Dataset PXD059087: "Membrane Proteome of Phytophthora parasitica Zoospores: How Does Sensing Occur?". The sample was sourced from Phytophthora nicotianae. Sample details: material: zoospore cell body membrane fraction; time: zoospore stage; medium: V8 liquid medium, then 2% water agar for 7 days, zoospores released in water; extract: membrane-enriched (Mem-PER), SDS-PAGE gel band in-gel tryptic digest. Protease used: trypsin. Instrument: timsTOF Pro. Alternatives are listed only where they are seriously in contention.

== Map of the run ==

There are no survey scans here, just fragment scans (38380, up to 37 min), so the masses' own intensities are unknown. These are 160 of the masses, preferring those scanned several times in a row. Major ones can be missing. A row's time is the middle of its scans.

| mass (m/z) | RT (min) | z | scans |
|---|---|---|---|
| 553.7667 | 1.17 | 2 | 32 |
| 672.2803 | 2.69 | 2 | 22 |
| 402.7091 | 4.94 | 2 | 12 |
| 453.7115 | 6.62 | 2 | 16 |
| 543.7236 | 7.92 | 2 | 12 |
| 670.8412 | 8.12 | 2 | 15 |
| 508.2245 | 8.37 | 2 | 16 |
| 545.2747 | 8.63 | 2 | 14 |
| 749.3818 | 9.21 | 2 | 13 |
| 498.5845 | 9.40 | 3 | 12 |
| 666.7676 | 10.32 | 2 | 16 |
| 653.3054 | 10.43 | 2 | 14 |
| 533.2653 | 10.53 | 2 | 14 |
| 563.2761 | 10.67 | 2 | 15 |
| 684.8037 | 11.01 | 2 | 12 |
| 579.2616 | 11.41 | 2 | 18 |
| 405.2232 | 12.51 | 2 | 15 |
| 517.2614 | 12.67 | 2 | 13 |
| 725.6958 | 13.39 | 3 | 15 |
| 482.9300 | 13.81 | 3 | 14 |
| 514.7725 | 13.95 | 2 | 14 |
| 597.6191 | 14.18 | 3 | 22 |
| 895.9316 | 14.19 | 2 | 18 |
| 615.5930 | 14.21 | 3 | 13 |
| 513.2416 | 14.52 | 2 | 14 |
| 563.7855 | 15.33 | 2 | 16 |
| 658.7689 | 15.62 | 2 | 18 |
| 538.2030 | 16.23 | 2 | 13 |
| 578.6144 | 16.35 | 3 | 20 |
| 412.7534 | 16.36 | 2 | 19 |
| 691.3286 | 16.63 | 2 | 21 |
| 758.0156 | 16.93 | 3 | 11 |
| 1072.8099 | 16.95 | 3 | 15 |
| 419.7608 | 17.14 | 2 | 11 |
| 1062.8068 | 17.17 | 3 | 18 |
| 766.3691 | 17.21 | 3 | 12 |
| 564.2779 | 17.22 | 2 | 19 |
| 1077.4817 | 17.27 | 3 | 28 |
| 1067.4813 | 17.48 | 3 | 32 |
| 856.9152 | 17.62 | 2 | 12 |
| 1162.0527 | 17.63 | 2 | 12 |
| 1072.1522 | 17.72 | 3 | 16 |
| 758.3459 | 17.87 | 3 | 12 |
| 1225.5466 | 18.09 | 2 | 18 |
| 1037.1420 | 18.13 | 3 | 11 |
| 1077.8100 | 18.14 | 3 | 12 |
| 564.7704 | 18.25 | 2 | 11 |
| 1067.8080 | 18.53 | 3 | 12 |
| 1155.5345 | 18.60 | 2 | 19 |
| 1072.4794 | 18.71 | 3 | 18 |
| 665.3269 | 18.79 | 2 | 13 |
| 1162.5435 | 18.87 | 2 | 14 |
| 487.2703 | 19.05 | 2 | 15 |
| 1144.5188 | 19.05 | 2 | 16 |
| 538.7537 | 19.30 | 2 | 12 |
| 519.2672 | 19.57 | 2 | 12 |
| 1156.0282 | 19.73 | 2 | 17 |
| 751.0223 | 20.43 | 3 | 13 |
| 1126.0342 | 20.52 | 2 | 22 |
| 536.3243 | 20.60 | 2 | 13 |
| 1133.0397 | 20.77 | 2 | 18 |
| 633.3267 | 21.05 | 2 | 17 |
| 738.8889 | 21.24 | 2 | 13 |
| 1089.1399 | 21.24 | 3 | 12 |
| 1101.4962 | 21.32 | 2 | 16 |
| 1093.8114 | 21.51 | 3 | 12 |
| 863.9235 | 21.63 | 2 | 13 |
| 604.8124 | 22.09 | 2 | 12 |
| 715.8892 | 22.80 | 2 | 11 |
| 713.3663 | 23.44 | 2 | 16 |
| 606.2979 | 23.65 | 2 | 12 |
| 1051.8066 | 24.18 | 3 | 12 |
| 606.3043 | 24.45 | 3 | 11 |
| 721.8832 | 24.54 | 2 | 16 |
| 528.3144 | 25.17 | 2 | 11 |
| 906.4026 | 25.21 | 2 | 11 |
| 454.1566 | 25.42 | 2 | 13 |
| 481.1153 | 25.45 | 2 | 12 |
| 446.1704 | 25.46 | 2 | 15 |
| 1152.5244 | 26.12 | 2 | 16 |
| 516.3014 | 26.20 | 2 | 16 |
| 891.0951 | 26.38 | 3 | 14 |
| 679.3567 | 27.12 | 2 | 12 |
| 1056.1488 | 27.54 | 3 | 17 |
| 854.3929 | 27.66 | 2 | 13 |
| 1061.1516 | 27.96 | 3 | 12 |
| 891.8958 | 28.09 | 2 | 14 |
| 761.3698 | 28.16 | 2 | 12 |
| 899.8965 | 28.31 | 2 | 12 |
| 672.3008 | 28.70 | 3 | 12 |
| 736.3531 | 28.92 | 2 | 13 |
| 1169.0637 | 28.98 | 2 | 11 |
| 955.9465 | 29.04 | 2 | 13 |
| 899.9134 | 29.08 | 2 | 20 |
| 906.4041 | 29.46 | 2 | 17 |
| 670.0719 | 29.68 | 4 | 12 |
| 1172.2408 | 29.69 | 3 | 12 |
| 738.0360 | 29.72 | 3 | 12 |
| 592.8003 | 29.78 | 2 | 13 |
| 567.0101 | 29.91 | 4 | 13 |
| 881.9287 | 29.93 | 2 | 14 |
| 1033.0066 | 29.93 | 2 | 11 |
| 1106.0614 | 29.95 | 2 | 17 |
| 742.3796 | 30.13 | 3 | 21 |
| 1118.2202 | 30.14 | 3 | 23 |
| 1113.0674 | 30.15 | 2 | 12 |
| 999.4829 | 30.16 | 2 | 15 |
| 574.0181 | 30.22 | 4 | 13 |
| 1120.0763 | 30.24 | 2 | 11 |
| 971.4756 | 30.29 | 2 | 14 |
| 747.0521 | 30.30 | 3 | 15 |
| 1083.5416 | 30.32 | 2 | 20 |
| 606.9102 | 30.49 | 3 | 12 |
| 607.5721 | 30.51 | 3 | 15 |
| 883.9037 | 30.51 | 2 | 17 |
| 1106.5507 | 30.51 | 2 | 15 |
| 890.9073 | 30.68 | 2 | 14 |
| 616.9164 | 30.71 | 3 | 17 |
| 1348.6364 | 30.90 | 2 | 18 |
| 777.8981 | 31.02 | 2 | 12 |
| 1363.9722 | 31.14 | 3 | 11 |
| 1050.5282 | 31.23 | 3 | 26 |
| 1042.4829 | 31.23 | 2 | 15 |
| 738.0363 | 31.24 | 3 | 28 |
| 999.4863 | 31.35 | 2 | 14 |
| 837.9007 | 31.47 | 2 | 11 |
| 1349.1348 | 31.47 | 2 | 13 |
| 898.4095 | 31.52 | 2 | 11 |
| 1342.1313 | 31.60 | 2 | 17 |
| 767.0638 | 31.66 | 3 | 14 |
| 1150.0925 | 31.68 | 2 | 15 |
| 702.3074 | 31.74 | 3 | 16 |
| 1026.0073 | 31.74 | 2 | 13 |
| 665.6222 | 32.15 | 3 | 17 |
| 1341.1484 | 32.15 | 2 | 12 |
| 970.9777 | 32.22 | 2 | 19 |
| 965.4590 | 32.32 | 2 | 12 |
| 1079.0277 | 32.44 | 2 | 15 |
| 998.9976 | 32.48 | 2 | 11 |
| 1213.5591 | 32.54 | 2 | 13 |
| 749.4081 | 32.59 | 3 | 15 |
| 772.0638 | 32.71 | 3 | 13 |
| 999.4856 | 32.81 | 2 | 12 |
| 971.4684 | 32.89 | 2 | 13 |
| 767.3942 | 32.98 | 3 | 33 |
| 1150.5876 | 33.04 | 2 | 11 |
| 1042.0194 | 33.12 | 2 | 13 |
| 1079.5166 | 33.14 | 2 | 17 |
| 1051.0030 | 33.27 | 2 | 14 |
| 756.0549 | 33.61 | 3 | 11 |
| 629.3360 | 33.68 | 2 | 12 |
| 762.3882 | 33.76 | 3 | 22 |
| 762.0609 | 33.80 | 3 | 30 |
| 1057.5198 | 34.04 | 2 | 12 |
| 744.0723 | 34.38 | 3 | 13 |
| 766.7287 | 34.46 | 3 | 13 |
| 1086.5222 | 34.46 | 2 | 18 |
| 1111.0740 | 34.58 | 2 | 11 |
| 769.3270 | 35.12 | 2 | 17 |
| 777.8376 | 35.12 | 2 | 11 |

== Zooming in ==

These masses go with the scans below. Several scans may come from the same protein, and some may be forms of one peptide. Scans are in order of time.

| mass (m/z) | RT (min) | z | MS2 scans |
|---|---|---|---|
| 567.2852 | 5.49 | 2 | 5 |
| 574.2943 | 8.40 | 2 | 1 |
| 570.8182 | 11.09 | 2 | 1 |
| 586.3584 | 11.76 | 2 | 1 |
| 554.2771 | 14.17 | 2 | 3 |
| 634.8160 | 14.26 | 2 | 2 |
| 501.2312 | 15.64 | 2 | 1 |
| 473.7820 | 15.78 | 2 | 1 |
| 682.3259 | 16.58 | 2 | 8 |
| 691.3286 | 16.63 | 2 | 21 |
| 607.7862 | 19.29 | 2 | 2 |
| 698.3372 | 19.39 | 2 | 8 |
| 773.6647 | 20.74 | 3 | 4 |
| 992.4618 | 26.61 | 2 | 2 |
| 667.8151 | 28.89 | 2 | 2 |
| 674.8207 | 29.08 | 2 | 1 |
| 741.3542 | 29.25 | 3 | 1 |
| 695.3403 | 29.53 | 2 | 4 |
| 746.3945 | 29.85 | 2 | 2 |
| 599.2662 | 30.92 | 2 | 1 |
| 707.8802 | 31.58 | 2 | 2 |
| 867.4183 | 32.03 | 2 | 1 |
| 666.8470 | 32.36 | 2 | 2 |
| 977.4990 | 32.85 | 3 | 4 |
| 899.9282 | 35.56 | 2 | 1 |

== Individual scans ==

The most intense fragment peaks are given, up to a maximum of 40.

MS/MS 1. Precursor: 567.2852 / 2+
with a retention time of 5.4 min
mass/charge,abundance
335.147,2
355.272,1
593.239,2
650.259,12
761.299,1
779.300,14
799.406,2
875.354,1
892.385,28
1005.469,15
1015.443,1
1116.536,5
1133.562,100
Best candidate: KLLEGEEC(cam)R [99%]
Peak annotations: 335.147 (y2 +C(cam)R), 593.239 (y4 +EE), 650.259 (y5 +G), 779.300 (y6 +E), 892.385 (y7 +L), 1005.469 (y8 +L), 355.272 (b3 +KLL), 761.299 (y6-H2O), 875.354 (y7-NH3), 1133.562 (p)

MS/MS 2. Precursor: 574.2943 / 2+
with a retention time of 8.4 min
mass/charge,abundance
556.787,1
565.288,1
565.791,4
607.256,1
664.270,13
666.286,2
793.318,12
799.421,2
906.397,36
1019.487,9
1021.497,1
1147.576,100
Best candidate: KLLEGEEC(cam)R(me) [40%]; else KLLEGE(me)EC(cam)R [25%]; else KLLEGEE(me)C(cam)R [25%]
Localization is not certain.
Peak annotations (first sequence): 607.256 (y4), 664.270 (y5 +G), 793.318 (y6 +E), 906.397 (y7 +L), 1019.487 (y8 +L), 799.421 (b7), 565.288 (p-H2O²⁺), 1147.576 (p)

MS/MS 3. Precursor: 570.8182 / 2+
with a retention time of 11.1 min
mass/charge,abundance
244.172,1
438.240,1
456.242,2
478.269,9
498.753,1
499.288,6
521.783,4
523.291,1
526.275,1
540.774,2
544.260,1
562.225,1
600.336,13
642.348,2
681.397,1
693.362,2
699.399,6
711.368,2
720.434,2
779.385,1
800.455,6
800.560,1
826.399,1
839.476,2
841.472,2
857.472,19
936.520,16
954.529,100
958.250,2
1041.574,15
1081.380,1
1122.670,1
Best candidate: VSPGTVTPASPK [99%]
Source protein: NIPA protein 2 (AM587_10015844, W2LER9)
Peak annotations: 499.288 (y5), 600.336 (y6 +T), 699.399 (y7 +V), 800.455 (y8 +T), 857.472 (y9 +G), 954.529 (y10 +P), 642.348 (b7), 681.397 (y7-H2O), 936.520 (y10-H2O), 523.291 (b6-H2O)

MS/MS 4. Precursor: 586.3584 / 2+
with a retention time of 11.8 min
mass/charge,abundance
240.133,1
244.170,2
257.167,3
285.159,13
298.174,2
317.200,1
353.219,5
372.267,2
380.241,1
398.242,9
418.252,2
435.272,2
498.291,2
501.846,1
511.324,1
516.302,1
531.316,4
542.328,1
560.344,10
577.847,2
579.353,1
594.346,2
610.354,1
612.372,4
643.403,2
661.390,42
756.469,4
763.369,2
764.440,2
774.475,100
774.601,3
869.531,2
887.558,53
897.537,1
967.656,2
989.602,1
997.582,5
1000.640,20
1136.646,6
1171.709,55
Best candidate: GNLIITTSKPK [99%]
Source protein: 1,3-beta-glucan synthase (L914_15783, W2MQK8)
Peak annotations: 244.170 (y2 +PK), 372.267 (y3 +K), 560.344 (y5 +TS), 661.390 (y6 +T), 774.475 (y7 +I), 887.558 (y8 +I), 1000.640 (y9 +L), 285.159 (b3 +GNL), 398.242 (b4 +I), 511.324 (b5 +I), 612.372 (b6 +T), 542.328 (y5-H2O), 756.469 (y7-H2O), 435.272 (y8-H2O²⁺), 577.847 (p-NH3²⁺), 1171.709 (p)

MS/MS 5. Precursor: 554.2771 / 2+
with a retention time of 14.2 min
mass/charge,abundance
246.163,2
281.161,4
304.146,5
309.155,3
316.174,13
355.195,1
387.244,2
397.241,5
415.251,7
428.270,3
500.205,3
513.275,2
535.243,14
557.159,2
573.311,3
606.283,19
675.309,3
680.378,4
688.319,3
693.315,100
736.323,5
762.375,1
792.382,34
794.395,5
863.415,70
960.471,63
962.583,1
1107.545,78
Best candidate: FPAVSASSDAR [99%]
Source protein: 1,3-beta-glucan synthase (L914_15783, W2MQK8)
Peak annotations: 535.243 (y5), 606.283 (y6 +A), 693.315 (y7 +S), 792.382 (y8 +V), 863.415 (y9 +A), 960.471 (y10 +P), 675.309 (y7-H2O), 1107.545 (p), 355.195 (internal-PAVS)

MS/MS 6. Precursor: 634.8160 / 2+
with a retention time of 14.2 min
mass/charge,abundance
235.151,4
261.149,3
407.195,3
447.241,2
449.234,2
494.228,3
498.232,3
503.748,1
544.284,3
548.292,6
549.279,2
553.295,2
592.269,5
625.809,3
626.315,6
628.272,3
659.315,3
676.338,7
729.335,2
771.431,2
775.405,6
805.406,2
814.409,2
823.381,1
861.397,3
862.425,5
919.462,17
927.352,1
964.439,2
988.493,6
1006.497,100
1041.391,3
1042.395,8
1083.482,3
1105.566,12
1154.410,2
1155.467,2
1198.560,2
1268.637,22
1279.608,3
Best candidate: YVSGSVQTWNK [99%]
Source protein: 1,3-beta-glucan synthase (L914_15783, W2MQK8)
Peak annotations: 447.241 (y3 +WNK), 548.292 (y4 +T), 676.338 (y5 +Q), 775.405 (y6 +V), 862.425 (y7 +S), 919.462 (y8 +G), 1006.497 (y9 +S), 503.748 (y9²⁺), 1105.566 (y10 +V), 553.295 (y10²⁺), 407.195 (b4), 494.228 (b5 +S), 659.315 (y5-NH3), 988.493 (y9-H2O), 544.284 (y10-H2O²⁺), 625.809 (p-H2O²⁺), 626.315 (p-NH3²⁺), 1268.637 (p)

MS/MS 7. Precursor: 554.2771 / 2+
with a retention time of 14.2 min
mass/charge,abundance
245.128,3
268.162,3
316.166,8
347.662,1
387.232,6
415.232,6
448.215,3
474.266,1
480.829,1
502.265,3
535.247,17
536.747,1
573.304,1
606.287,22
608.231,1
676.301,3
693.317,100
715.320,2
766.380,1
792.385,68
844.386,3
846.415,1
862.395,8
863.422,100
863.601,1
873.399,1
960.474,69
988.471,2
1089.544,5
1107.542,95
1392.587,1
Same precursor as scan 5 and at about the same time. Shared peaks include that scan's y5, y6, y7, y8, y9 and y10.
Best candidate: FPAVSASSDAR [99%]
Source protein: 1,3-beta-glucan synthase (L914_15783, W2MQK8)
Peak annotations: 448.215 (y4), 535.247 (y5 +S), 606.287 (y6 +A), 693.317 (y7 +S), 792.385 (y8 +V), 863.422 (y9 +A), 960.474 (y10 +P), 245.128 (b2 +FP), 316.166 (b3 +A), 415.232 (b4 +V), 502.265 (b5 +S), 573.304 (b6 +A), 862.395 (b9 +SSD), 844.386 (b9-H2O), 1107.542 (p)

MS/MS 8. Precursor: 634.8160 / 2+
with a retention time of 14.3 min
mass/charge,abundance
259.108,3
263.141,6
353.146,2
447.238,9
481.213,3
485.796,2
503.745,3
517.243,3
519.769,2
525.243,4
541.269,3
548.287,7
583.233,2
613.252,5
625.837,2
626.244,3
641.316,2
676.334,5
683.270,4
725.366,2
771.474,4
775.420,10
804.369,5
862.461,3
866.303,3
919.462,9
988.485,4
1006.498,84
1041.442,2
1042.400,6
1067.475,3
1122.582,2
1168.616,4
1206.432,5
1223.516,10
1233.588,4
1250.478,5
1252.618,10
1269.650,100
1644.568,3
Same precursor as scan 6 and at about the same time. Recurring here: scan 6's y3, y4, y5, y6, y8, y9 and y9²⁺.
Best candidate: YVSGSVQTWNK [99%]
Source protein: 1,3-beta-glucan synthase (L914_15783, W2MQK8)
Peak annotations: 447.238 (y3 +WNK), 548.287 (y4 +T), 676.334 (y5 +Q), 775.420 (y6 +V), 919.462 (y8 +GS), 1006.498 (y9 +S), 503.745 (y9²⁺), 263.141 (b2 +YV), 988.485 (y9-H2O)

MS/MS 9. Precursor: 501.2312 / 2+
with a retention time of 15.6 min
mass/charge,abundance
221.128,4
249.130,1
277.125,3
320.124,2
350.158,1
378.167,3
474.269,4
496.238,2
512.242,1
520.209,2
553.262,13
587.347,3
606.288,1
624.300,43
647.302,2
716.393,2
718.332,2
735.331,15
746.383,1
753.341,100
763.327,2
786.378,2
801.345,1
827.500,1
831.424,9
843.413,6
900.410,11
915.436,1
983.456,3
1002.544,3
Best candidate: TFEAGFDSK [99%]
Source protein: 1,3-beta-glucan synthase (L914_15783, W2MQK8)
Peak annotations: 496.238 (y4), 553.262 (y5 +G), 624.300 (y6 +A), 753.341 (y7 +E), 900.410 (y8 +F), 378.167 (b3 +TFE), 606.288 (y6-H2O), 735.331 (y7-H2O), 221.128 (a2), 320.124 (internal-GFD)

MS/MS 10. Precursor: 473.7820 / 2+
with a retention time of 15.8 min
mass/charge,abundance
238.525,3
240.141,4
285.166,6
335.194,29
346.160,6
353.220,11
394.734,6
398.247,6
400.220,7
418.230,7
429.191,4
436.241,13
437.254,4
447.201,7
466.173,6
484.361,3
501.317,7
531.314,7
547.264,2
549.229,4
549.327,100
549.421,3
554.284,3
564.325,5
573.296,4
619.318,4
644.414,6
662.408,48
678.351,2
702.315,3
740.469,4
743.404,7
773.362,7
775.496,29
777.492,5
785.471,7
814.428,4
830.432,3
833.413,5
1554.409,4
Relative to scan 4, this peptide measures about 225.15 Da lighter. Moved by the same mass: scan 4's y5 to 335.194 (y3 here), y6 to 436.241 (y4 here), y7 to 549.327 (y5 here), y8 to 662.408 (y6 here), y9 to 775.496 (y7 here).
Best candidate: GNLIITTSK [99%]
Source protein: 1,3-beta-glucan synthase (L914_15783, W2MQK8)
Peak annotations: 335.194 (y3 +TSK), 436.241 (y4 +T), 549.327 (y5 +I), 662.408 (y6 +I), 775.496 (y7 +L), 418.230 (y4-H2O), 531.314 (y5-H2O)

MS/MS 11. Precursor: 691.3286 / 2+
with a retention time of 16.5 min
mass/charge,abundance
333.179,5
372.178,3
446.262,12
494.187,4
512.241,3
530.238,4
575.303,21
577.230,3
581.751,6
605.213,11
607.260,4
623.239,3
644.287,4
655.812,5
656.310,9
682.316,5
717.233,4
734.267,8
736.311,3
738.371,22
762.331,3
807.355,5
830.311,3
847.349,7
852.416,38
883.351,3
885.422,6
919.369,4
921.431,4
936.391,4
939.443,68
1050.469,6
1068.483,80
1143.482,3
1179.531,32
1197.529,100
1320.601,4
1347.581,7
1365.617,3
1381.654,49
Best candidate: ALEESNYELEGK [99%]
Peak annotations: 333.179 (y3 +EGK), 446.262 (y4 +L), 575.303 (y5 +E), 738.371 (y6 +Y), 852.416 (y7 +N), 939.443 (y8 +S), 1068.483 (y9 +E), 1197.529 (y10 +E), 655.812 (y11²⁺ +L), 530.238 (b5), 644.287 (b6 +N), 807.355 (b7 +Y), 936.391 (b8 +E), 921.431 (y8-H2O), 1050.469 (y9-H2O), 1179.531 (y10-H2O), 512.241 (b5-H2O), 919.369 (b8-NH3), 682.316 (p-H2O²⁺), 1381.654 (p), 372.178 (internal-LEE), 494.187 (internal-ESNY)

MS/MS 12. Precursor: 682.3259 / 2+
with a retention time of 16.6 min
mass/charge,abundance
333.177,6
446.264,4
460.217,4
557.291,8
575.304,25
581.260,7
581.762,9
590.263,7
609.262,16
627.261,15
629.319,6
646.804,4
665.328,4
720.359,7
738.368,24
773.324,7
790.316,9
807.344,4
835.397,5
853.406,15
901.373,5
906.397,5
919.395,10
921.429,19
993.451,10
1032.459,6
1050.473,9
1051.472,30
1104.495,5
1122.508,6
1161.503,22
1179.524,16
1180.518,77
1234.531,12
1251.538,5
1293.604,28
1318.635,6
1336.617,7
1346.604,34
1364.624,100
Relative to scan 11, this peptide measures about 18.01 Da lighter. The peaks in common include scan 11's y3, y4, y5 and y6. Moved by the same mass, divided by the ion's charge: that scan's y8 to 921.429, y9 to 1050.473, y10 to 1179.524, y11²⁺ to 646.804.
Best candidate: ALEES(-h2o)NYELEGK [70%]; else ALEESNYE(-h2o)LEGK [15%]
Localization is not certain.
Peak annotations (first sequence): 333.177 (y3 +EGK), 446.264 (y4 +L), 575.304 (y5 +E), 738.368 (y6 +Y), 921.429 (y8 +S(-h2o)N), 1050.473 (y9 +E), 1179.524 (y10 +E), 590.263 (y10²⁺), 646.804 (y11²⁺ +L), 557.291 (y5-H2O), 720.359 (y6-H2O), 1032.459 (y9-H2O), 1161.503 (y10-H2O), 581.260 (y10-H2O²⁺), 581.762 (y10-H2O²⁺ iso1)

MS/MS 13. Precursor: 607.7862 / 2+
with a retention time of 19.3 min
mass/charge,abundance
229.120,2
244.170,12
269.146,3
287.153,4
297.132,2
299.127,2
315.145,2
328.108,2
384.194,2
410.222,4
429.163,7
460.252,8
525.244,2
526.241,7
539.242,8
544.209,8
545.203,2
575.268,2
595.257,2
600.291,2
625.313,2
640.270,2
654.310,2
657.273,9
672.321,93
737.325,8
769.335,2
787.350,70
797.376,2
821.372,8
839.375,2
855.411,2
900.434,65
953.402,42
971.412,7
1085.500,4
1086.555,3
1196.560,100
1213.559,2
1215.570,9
Best candidate: QWIDPDTDPK [99%]
Source protein: 1,3-beta-glucan synthase (L914_15783, W2MQK8)
Peak annotations: 244.170 (y2 +PK), 575.268 (y5 +DTD), 672.321 (y6 +P), 787.350 (y7 +D), 900.434 (y8 +I), 315.145 (b2 +QW), 971.412 (b8), 654.310 (y6-H2O), 769.335 (y7-H2O), 297.132 (b2-H2O), 410.222 (b3-H2O), 525.244 (b4-H2O), 737.325 (b6-H2O), 953.402 (b8-H2O), 287.153 (a2), 229.120 (internal-ID), 429.163 (internal-DPDT)

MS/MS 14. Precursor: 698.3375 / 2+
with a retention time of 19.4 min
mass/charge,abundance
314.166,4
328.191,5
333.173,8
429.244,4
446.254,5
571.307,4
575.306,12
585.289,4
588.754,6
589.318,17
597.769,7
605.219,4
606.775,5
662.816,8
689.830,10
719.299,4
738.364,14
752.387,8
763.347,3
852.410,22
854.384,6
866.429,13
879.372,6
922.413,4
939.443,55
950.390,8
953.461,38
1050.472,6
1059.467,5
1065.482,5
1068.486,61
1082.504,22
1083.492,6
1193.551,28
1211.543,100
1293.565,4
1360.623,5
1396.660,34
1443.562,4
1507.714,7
Against scan 11, the neutral mass is about 14.02 Da heavier. Shared peaks include scan 11's y3, y4, y5, y6, y7, y8 and y9. Shifted by that mass, divided by the ion's charge: that scan's y10 to 1211.543, y11²⁺ to 662.816.
Best candidate: ALE(me)ESNYELEGK [85%]
Peak annotations: 333.173 (y3 +EGK), 446.254 (y4 +L), 575.306 (y5 +E), 738.364 (y6 +Y), 852.410 (y7 +N), 939.443 (y8 +S), 1068.486 (y9 +E), 1211.543 (y10 +E(me)), 662.816 (y11²⁺ +L), 328.191 (b3 +ALE(me)), 922.413 (y8-NH3), 1050.472 (y9-H2O), 1193.551 (y10-H2O), 597.769 (y10-NH3²⁺), 689.830 (p-NH3²⁺)

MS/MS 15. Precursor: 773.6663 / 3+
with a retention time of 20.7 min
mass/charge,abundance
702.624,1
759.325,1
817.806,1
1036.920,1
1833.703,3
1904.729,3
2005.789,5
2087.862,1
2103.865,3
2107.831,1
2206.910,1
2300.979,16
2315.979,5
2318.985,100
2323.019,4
Best candidate: unknown

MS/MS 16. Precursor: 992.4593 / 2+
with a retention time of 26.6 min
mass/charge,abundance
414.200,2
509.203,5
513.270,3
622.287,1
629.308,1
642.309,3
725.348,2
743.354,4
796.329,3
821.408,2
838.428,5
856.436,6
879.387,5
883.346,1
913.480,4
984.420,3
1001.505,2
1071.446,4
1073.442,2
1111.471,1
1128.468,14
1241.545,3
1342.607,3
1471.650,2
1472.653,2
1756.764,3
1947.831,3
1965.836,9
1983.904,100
Best candidate: unknown

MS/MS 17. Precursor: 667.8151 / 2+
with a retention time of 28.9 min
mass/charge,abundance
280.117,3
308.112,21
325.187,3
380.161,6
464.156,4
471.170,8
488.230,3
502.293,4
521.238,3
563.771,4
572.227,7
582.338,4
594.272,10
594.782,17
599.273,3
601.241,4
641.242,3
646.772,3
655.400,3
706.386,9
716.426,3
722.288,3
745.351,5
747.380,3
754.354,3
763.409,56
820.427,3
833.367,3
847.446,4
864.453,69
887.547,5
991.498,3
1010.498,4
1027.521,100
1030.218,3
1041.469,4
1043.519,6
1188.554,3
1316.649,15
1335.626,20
Best candidate: FC(cam)YTGGFVEVR [99%]
Source protein: 1,3-beta-glucan synthase (L914_15783, W2MQK8)
Peak annotations: 502.293 (y4), 325.187 (y5²⁺ +F), 706.386 (y6 +G), 763.409 (y7 +G), 864.453 (y8 +T), 1027.521 (y9 +Y), 594.272 (y10²⁺ +C(cam)), 308.112 (b2 +FC(cam)), 471.170 (b3 +Y), 572.227 (b4 +T), 847.446 (y8-NH3), 1010.498 (y9-NH3), 280.117 (a2)

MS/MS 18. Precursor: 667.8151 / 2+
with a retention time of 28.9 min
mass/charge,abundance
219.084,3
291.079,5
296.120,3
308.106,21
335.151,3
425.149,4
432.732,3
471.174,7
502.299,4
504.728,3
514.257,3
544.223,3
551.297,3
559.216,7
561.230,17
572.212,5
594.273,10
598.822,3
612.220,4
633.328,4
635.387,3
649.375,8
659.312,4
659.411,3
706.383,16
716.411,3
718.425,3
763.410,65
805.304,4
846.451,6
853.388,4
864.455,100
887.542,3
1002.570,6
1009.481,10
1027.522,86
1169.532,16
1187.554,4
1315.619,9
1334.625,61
Same precursor as scan 17 and at about the same time. Recurring here: scan 17's b2, b3, y4, y6, y7, y8, y9 and y10²⁺.
Best candidate: FC(cam)YTGGFVEVR [99%]
Source protein: 1,3-beta-glucan synthase (L914_15783, W2MQK8)
Peak annotations: 502.299 (y4), 649.375 (y5 +F), 706.383 (y6 +G), 763.410 (y7 +G), 864.455 (y8 +T), 432.732 (y8²⁺), 1027.522 (y9 +Y), 514.257 (y9²⁺), 1187.554 (y10 +C(cam)), 594.273 (y10²⁺), 308.106 (b2 +FC(cam)), 471.174 (b3 +Y), 572.212 (b4 +T), 846.451 (y8-H2O), 1169.532 (y10-H2O), 544.223 (a4), 659.312 (p-NH3²⁺), 1334.625 (p), 425.149 (internal-C(cam)YT)

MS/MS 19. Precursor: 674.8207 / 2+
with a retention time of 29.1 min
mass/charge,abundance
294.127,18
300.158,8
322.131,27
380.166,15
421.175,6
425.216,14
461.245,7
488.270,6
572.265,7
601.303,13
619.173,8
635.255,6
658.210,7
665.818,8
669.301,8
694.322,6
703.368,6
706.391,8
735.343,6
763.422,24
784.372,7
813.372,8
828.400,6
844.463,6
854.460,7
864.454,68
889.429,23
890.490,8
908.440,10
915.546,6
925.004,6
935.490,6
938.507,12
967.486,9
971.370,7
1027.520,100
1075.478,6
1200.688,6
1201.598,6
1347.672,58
Best candidate: FC(pam)YTGGFVEVR [40%]
Source protein: 1,3-beta-glucan synthase (L914_15783, W2MQK8), if the peptide is right
Peak annotations: 706.391 (y6), 763.422 (y7 +G), 864.454 (y8 +T), 1027.520 (y9 +Y), 294.127 (a2), 665.818 (p-H2O²⁺)

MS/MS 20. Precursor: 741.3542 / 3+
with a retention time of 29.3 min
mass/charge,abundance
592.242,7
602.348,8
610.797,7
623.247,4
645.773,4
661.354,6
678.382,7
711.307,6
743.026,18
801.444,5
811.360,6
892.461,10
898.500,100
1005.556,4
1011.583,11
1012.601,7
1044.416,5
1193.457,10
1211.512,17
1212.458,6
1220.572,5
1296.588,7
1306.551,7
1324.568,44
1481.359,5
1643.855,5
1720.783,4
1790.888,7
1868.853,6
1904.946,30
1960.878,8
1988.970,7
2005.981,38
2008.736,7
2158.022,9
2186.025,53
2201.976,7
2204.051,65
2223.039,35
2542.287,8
Best candidate: DTTNM(ox)GQHYFLPQAVQIDK [99%]
Source protein: 1,3-beta-glucan synthase (L914_15783, W2MQK8)
Peak annotations: 602.348 (y5), 801.444 (y7 +QA), 898.500 (y8 +P), 1011.583 (y9 +L), 661.354 (y11²⁺ +YF), 1643.855 (y14 +GQH), 1790.888 (y15 +M(ox)), 1904.946 (y16 +N), 2005.981 (y17 +T), 1324.568 (b11), 711.307 (b12²⁺ +P), 1988.970 (y17-NH3), 1193.457 (b10-H2O), 1306.551 (b11-H2O)

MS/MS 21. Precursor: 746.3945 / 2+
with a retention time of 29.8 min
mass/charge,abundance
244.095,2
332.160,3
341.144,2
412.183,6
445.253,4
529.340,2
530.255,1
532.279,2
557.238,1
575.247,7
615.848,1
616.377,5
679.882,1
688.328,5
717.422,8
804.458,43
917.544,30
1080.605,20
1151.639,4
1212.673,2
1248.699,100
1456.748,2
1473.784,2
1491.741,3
Best candidate: DQPAYISTSLQIR [99%]
Source protein: 1,3-beta-glucan synthase (L914_15783, W2MQK8)
Peak annotations: 529.340 (y4), 616.377 (y5 +S), 717.422 (y6 +T), 804.458 (y7 +S), 917.544 (y8 +I), 1080.605 (y9 +Y), 1151.639 (y10 +A), 1248.699 (y11 +P), 244.095 (b2 +DQ), 341.144 (b3 +P), 412.183 (b4 +A), 575.247 (b5 +Y), 688.328 (b6 +I), 615.848 (y11-H2O²⁺), 679.882 (y12-H2O²⁺), 557.238 (b5-H2O), 332.160 (internal-PAY), 532.279 (internal-PAYIS)

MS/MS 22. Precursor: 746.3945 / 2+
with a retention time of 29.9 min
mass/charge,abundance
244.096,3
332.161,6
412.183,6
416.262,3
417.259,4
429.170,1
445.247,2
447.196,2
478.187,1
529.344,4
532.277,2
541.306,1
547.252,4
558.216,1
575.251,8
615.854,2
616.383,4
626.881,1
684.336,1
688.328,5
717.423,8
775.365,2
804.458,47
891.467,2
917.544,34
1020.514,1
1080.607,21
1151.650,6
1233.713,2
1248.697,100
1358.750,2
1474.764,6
The same precursor as scan 21 and at about the same time. Shared peaks include that scan's y4, y5, y6, y7, y8, y9, y10 and y11.
Best candidate: DQPAYISTSLQIR [99%]
Source protein: 1,3-beta-glucan synthase (L914_15783, W2MQK8)
Peak annotations: 416.262 (y3 +QIR), 529.344 (y4 +L), 616.383 (y5 +S), 717.423 (y6 +T), 804.458 (y7 +S), 917.544 (y8 +I), 1080.607 (y9 +Y), 1151.650 (y10 +A), 1248.697 (y11 +P), 244.096 (b2 +DQ), 412.183 (b4 +PA), 575.251 (b5 +Y), 688.328 (b6 +I), 775.365 (b7 +S), 615.854 (y11-H2O²⁺), 1358.750 (y12-H2O), 558.216 (b5-NH3), 547.252 (a5), 332.161 (internal-PAY), 445.247 (internal-PAYI), 532.277 (internal-PAYIS)

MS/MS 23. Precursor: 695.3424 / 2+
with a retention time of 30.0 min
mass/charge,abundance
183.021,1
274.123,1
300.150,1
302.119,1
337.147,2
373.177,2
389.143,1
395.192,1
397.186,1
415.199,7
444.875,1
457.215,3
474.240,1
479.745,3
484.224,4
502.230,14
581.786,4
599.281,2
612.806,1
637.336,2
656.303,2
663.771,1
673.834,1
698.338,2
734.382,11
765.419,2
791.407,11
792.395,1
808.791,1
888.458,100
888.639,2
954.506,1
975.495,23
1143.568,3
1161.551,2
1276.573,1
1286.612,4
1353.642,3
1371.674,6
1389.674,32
Best candidate: LDWSPGPEGYIR [99%]
Source protein: 1,3-beta-glucan synthase (L914_15783, W2MQK8)
Peak annotations: 637.336 (y5), 734.382 (y6 +P), 791.407 (y7 +G), 888.458 (y8 +P), 975.495 (y9 +S), 1161.551 (y10 +W), 415.199 (b3 +LDW), 502.230 (b4 +S), 599.281 (b5 +P), 656.303 (b6 +G), 1143.568 (y10-H2O), 397.186 (b3-H2O), 484.224 (b4-H2O), 1389.674 (p), 389.143 (internal-DWS)

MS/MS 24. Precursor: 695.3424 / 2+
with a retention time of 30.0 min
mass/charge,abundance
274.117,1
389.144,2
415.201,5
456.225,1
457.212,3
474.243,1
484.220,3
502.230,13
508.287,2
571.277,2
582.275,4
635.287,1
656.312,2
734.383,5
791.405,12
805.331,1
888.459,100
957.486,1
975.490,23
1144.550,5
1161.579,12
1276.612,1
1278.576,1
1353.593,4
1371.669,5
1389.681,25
The same precursor as scan 23 and at about the same time. Recurring here: that scan's b3, b4, b6, y6, y7, y8 and y9.
Best candidate: LDWSPGPEGYIR [99%]
Source protein: 1,3-beta-glucan synthase (L914_15783, W2MQK8)
Peak annotations: 508.287 (y4), 734.383 (y6 +PE), 791.405 (y7 +G), 888.459 (y8 +P), 975.490 (y9 +S), 1161.579 (y10 +W), 1276.612 (y11 +D), 415.201 (b3 +LDW), 502.230 (b4 +S), 656.312 (b6 +PG), 957.486 (y9-H2O), 1144.550 (y10-NH3), 484.220 (b4-H2O), 1389.681 (p), 274.117 (internal-WS), 389.144 (internal-DWS)

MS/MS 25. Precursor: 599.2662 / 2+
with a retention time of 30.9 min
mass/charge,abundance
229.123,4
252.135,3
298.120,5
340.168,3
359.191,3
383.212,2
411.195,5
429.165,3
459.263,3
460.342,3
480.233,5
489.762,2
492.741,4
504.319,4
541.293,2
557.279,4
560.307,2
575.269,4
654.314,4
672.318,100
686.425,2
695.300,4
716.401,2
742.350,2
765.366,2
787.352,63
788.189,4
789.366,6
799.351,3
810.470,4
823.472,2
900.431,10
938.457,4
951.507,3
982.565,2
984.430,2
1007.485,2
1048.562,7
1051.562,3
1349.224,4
Relative to scan 13, this peptide measures about 17.04 Da lighter. The peaks in common include that scan's y5, y6, y7 and y8.
Best candidate: (pyro)-QWIDPDTDPK [90%]
Source protein: 1,3-beta-glucan synthase (L914_15783, W2MQK8)
Peak annotations: 359.191 (y3 +DPK), 575.269 (y5 +DT), 672.318 (y6 +P), 787.352 (y7 +D), 900.431 (y8 +I), 298.120 (b2 +(pyro)-QW), 411.195 (b3 +I), 654.314 (y6-H2O), 383.212 (a3), 429.165 (internal-DPDT)

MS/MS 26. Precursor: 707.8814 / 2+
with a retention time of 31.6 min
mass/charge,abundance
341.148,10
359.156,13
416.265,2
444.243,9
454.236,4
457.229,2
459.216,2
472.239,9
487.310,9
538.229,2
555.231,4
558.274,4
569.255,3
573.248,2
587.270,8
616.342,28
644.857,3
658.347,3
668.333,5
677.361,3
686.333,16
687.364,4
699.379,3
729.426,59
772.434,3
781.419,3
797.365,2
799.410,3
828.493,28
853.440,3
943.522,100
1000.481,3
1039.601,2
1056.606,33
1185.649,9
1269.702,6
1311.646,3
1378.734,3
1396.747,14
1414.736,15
Best candidate: GATEIDVIEAQIR [99%]
Source protein: 1,3-beta-glucan synthase (L914_15783, W2MQK8)
Peak annotations: 416.265 (y3 +QIR), 616.342 (y5 +EA), 729.426 (y6 +I), 828.493 (y7 +V), 943.522 (y8 +D), 1056.606 (y9 +I), 1185.649 (y10 +E), 359.156 (b4), 472.239 (b5 +I), 587.270 (b6 +D), 686.333 (b7 +V), 341.148 (b4-H2O), 454.236 (b5-H2O), 569.255 (b6-H2O), 668.333 (b7-H2O), 781.419 (b8-H2O), 444.243 (a5), 457.229 (internal-EIDV)

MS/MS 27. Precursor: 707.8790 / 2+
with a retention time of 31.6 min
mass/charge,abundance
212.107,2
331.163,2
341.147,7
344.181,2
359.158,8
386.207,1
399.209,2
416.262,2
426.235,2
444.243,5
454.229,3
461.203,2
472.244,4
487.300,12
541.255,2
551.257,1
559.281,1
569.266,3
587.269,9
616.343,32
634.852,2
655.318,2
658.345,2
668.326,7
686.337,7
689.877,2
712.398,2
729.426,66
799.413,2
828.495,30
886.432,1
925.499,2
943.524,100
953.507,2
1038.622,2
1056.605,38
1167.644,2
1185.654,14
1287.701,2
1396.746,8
Same precursor as scan 26 and at about the same time. Recurring here: scan 26's b7, y3, y5, y6, y7, y8, y9 and y10.
Best candidate: GATEIDVIEAQIR [99%]
Source protein: 1,3-beta-glucan synthase (L914_15783, W2MQK8)
Peak annotations: 416.262 (y3 +QIR), 487.300 (y4 +A), 616.343 (y5 +E), 729.426 (y6 +I), 828.495 (y7 +V), 943.524 (y8 +D), 1056.605 (y9 +I), 1185.654 (y10 +E), 359.158 (b4), 472.244 (b5 +I), 587.269 (b6 +D), 686.337 (b7 +V), 799.413 (b8 +I), 712.398 (y6-NH3), 1167.644 (y10-H2O), 634.852 (y11-H2O²⁺), 212.107 (b3-H2O), 341.147 (b4-H2O), 454.229 (b5-H2O), 668.326 (b7-H2O), 331.163 (a4), 444.243 (a5), 658.345 (a7), 344.181 (internal-TEI)

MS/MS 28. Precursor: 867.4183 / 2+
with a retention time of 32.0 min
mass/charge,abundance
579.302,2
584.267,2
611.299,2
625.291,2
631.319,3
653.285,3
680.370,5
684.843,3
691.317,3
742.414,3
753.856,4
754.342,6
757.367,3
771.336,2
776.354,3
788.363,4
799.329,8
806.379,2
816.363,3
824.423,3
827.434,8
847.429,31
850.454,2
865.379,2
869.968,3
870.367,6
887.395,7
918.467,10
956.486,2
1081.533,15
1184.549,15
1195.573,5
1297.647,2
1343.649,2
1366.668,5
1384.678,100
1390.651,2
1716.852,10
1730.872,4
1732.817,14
Best candidate: EVYFNYAPGNAVFDK [90%]
Source protein: Phospholipid-transporting ATPase (L917_14168, W2KMI4)
Peak annotations: 847.429 (y8), 918.467 (y9 +A), 1081.533 (y10 +Y), 1195.573 (y11 +N), 653.285 (b5), 816.363 (b6 +Y), 887.395 (b7 +A), 799.329 (b6-NH3), 870.367 (b7-NH3), 788.363 (a6)

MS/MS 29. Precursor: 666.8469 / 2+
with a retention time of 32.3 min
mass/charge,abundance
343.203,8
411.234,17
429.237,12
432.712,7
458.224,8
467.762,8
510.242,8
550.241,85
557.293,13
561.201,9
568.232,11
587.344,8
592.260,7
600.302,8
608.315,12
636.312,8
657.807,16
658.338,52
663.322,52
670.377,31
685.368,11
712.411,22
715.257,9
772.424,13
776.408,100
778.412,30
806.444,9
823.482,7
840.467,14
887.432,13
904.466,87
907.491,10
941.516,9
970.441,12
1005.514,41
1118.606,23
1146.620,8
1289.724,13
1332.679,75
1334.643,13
Best candidate: VDLTQLLNNM(ox)R [99%]
Peak annotations: 550.241 (y4), 663.322 (y5 +L), 776.408 (y6 +L), 904.466 (y7 +Q), 1005.514 (y8 +T), 1118.606 (y9 +L), 429.237 (b4), 557.293 (b5 +Q), 670.377 (b6 +L), 712.411 (y6-CH4SO), 840.467 (y7-CH4SO), 887.432 (y7-NH3), 941.516 (y8-CH4SO), 608.315 (y10-H2O²⁺), 658.338 (p-NH3²⁺), 458.224 (internal-DLTQ)

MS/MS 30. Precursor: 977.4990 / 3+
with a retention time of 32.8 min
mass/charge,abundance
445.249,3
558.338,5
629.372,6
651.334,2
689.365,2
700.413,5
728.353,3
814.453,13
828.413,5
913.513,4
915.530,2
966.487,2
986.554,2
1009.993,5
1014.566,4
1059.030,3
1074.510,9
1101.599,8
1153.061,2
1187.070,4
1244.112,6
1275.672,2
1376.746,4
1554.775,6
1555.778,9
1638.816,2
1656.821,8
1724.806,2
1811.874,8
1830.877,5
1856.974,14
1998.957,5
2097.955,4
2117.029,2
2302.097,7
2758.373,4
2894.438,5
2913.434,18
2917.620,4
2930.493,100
Best candidate: YAQEHNFAIPAVNVTSSSTVNAALQAAR [90%]
Source protein: fructose-bisphosphate aldolase (AM588_10005786, A0A0W8DBU9)
Peak annotations: 445.249 (y4), 558.338 (y5 +L), 629.372 (y6 +A), 700.413 (y7 +A), 814.453 (y8 +N), 913.513 (y9 +V), 1014.566 (y10 +T), 1101.599 (y11 +S), 1275.672 (y13 +SS), 1856.974 (y19), 1074.510 (b9), 728.353 (b13²⁺), 1554.775 (b14 +V), 828.413 (b15²⁺ +T), 2117.029 (b20), 1059.030 (b20²⁺), 2302.097 (b22 +NA), 1187.070 (b23²⁺ +A), 1638.816 (b15-NH3), 1724.806 (b16-H2O), 1811.874 (b17-H2O), 1555.778 (b14 iso1)

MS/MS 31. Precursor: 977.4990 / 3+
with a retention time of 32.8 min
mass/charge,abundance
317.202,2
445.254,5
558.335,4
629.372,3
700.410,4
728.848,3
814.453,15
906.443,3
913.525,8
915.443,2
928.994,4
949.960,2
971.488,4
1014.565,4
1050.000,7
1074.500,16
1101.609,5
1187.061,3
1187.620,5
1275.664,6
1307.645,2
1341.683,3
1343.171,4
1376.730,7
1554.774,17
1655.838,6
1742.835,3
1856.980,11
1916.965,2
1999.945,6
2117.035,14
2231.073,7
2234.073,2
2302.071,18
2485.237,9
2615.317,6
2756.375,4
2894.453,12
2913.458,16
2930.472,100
Same precursor as scan 30 and at about the same time. The peaks in common include that scan's y6, y7, y8, y9, y10, y11, y13 and y19.
Best candidate: YAQEHNFAIPAVNVTSSSTVNAALQAAR [99%]
Source protein: fructose-bisphosphate aldolase (AM588_10005786, A0A0W8DBU9)
Peak annotations: 445.254 (y4), 558.335 (y5 +L), 629.372 (y6 +A), 700.410 (y7 +A), 814.453 (y8 +N), 913.525 (y9 +V), 1014.565 (y10 +T), 1101.609 (y11 +S), 1275.664 (y13 +SS), 1376.730 (y14 +T), 1856.980 (y19), 928.994 (y19²⁺), 1074.500 (b9), 1554.774 (b14), 1655.838 (b15 +T), 1742.835 (b16 +S), 915.443 (b17²⁺ +S), 2117.035 (b20 +STV), 2231.073 (b21 +N), 2302.071 (b22 +A), 1187.061 (b23²⁺ +A), 1307.645 (b25²⁺ +LQ), 1343.171 (b26²⁺ +A), 2756.375 (b27 +A), 906.443 (b17-H2O²⁺), 949.960 (b18-H2O²⁺), 1999.945 (b19-H2O), 1050.000 (b20-H2O²⁺), 971.488 (p-H2O³⁺), 2930.472 (p)

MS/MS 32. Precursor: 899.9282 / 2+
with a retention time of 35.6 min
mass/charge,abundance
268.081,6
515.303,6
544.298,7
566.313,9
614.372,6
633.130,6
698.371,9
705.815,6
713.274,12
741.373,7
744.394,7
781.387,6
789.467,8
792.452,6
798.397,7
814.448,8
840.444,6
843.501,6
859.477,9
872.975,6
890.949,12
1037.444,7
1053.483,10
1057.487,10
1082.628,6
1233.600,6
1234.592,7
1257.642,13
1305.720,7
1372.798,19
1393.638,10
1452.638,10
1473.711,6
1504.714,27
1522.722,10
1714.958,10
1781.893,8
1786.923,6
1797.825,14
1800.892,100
Best candidate: unassigned

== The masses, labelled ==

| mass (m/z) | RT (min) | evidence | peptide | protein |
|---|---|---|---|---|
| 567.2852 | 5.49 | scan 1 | KLLEGEEC(cam)R | - |
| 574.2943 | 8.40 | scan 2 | KLLEGEEC(cam)R(me) (site uncertain) | - |
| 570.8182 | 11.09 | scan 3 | VSPGTVTPASPK | NIPA protein 2 (W2LER9) |
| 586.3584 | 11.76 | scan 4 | GNLIITTSKPK | 1,3-beta-glucan synthase (W2MQK8) |
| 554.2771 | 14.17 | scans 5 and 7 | FPAVSASSDAR | 1,3-beta-glucan synthase (W2MQK8) |
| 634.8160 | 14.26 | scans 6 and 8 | YVSGSVQTWNK | 1,3-beta-glucan synthase (W2MQK8) |
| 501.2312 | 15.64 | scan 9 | TFEAGFDSK | 1,3-beta-glucan synthase (W2MQK8) |
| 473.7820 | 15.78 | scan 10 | GNLIITTSK | 1,3-beta-glucan synthase (W2MQK8) |
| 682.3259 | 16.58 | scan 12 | ALEES(-h2o)NYELEGK (site uncertain) | - |
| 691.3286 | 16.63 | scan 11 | ALEESNYELEGK | - |
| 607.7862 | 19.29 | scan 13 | QWIDPDTDPK | 1,3-beta-glucan synthase (W2MQK8) |
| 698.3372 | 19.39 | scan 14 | ALE(me)ESNYELEGK | - |
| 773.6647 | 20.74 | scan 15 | not assigned | - |
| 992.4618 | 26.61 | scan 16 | not assigned | - |
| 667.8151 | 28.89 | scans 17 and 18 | FC(cam)YTGGFVEVR | 1,3-beta-glucan synthase (W2MQK8) |
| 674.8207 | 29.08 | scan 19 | FC(pam)YTGGFVEVR (only a guess) | 1,3-beta-glucan synthase (W2MQK8), if the peptide is right |
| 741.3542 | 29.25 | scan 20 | DTTNM(ox)GQHYFLPQAVQIDK | 1,3-beta-glucan synthase (W2MQK8) |
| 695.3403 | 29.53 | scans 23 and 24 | LDWSPGPEGYIR | 1,3-beta-glucan synthase (W2MQK8) |
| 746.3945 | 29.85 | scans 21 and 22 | DQPAYISTSLQIR | 1,3-beta-glucan synthase (W2MQK8) |
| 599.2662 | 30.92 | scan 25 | (pyro)-QWIDPDTDPK | 1,3-beta-glucan synthase (W2MQK8) |
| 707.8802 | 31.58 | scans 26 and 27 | GATEIDVIEAQIR | 1,3-beta-glucan synthase (W2MQK8) |
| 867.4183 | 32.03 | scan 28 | EVYFNYAPGNAVFDK | Phospholipid-transporting ATPase (W2KMI4) |
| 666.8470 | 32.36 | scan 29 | VDLTQLLNNM(ox)R | - |
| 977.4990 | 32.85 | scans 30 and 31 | YAQEHNFAIPAVNVTSSSTVNAALQAAR | fructose-bisphosphate aldolase (A0A0W8DBU9) |
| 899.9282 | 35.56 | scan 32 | not assigned | - |

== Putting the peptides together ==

- Scans 4, 5, 6, 7, 8, 9, 10, 13, 17, 18, 20, 21, 22, 23, 24, 25, 26 and 27: 11 peptides of 1,3-beta-glucan synthase (L914_15783, W2MQK8). These scans cover residues 45-54, 91-99, 107-136, 144-165, 249-261, 264-276, 340-351 and 678-688 of its 2647 residues. Scan 19 may belong here too.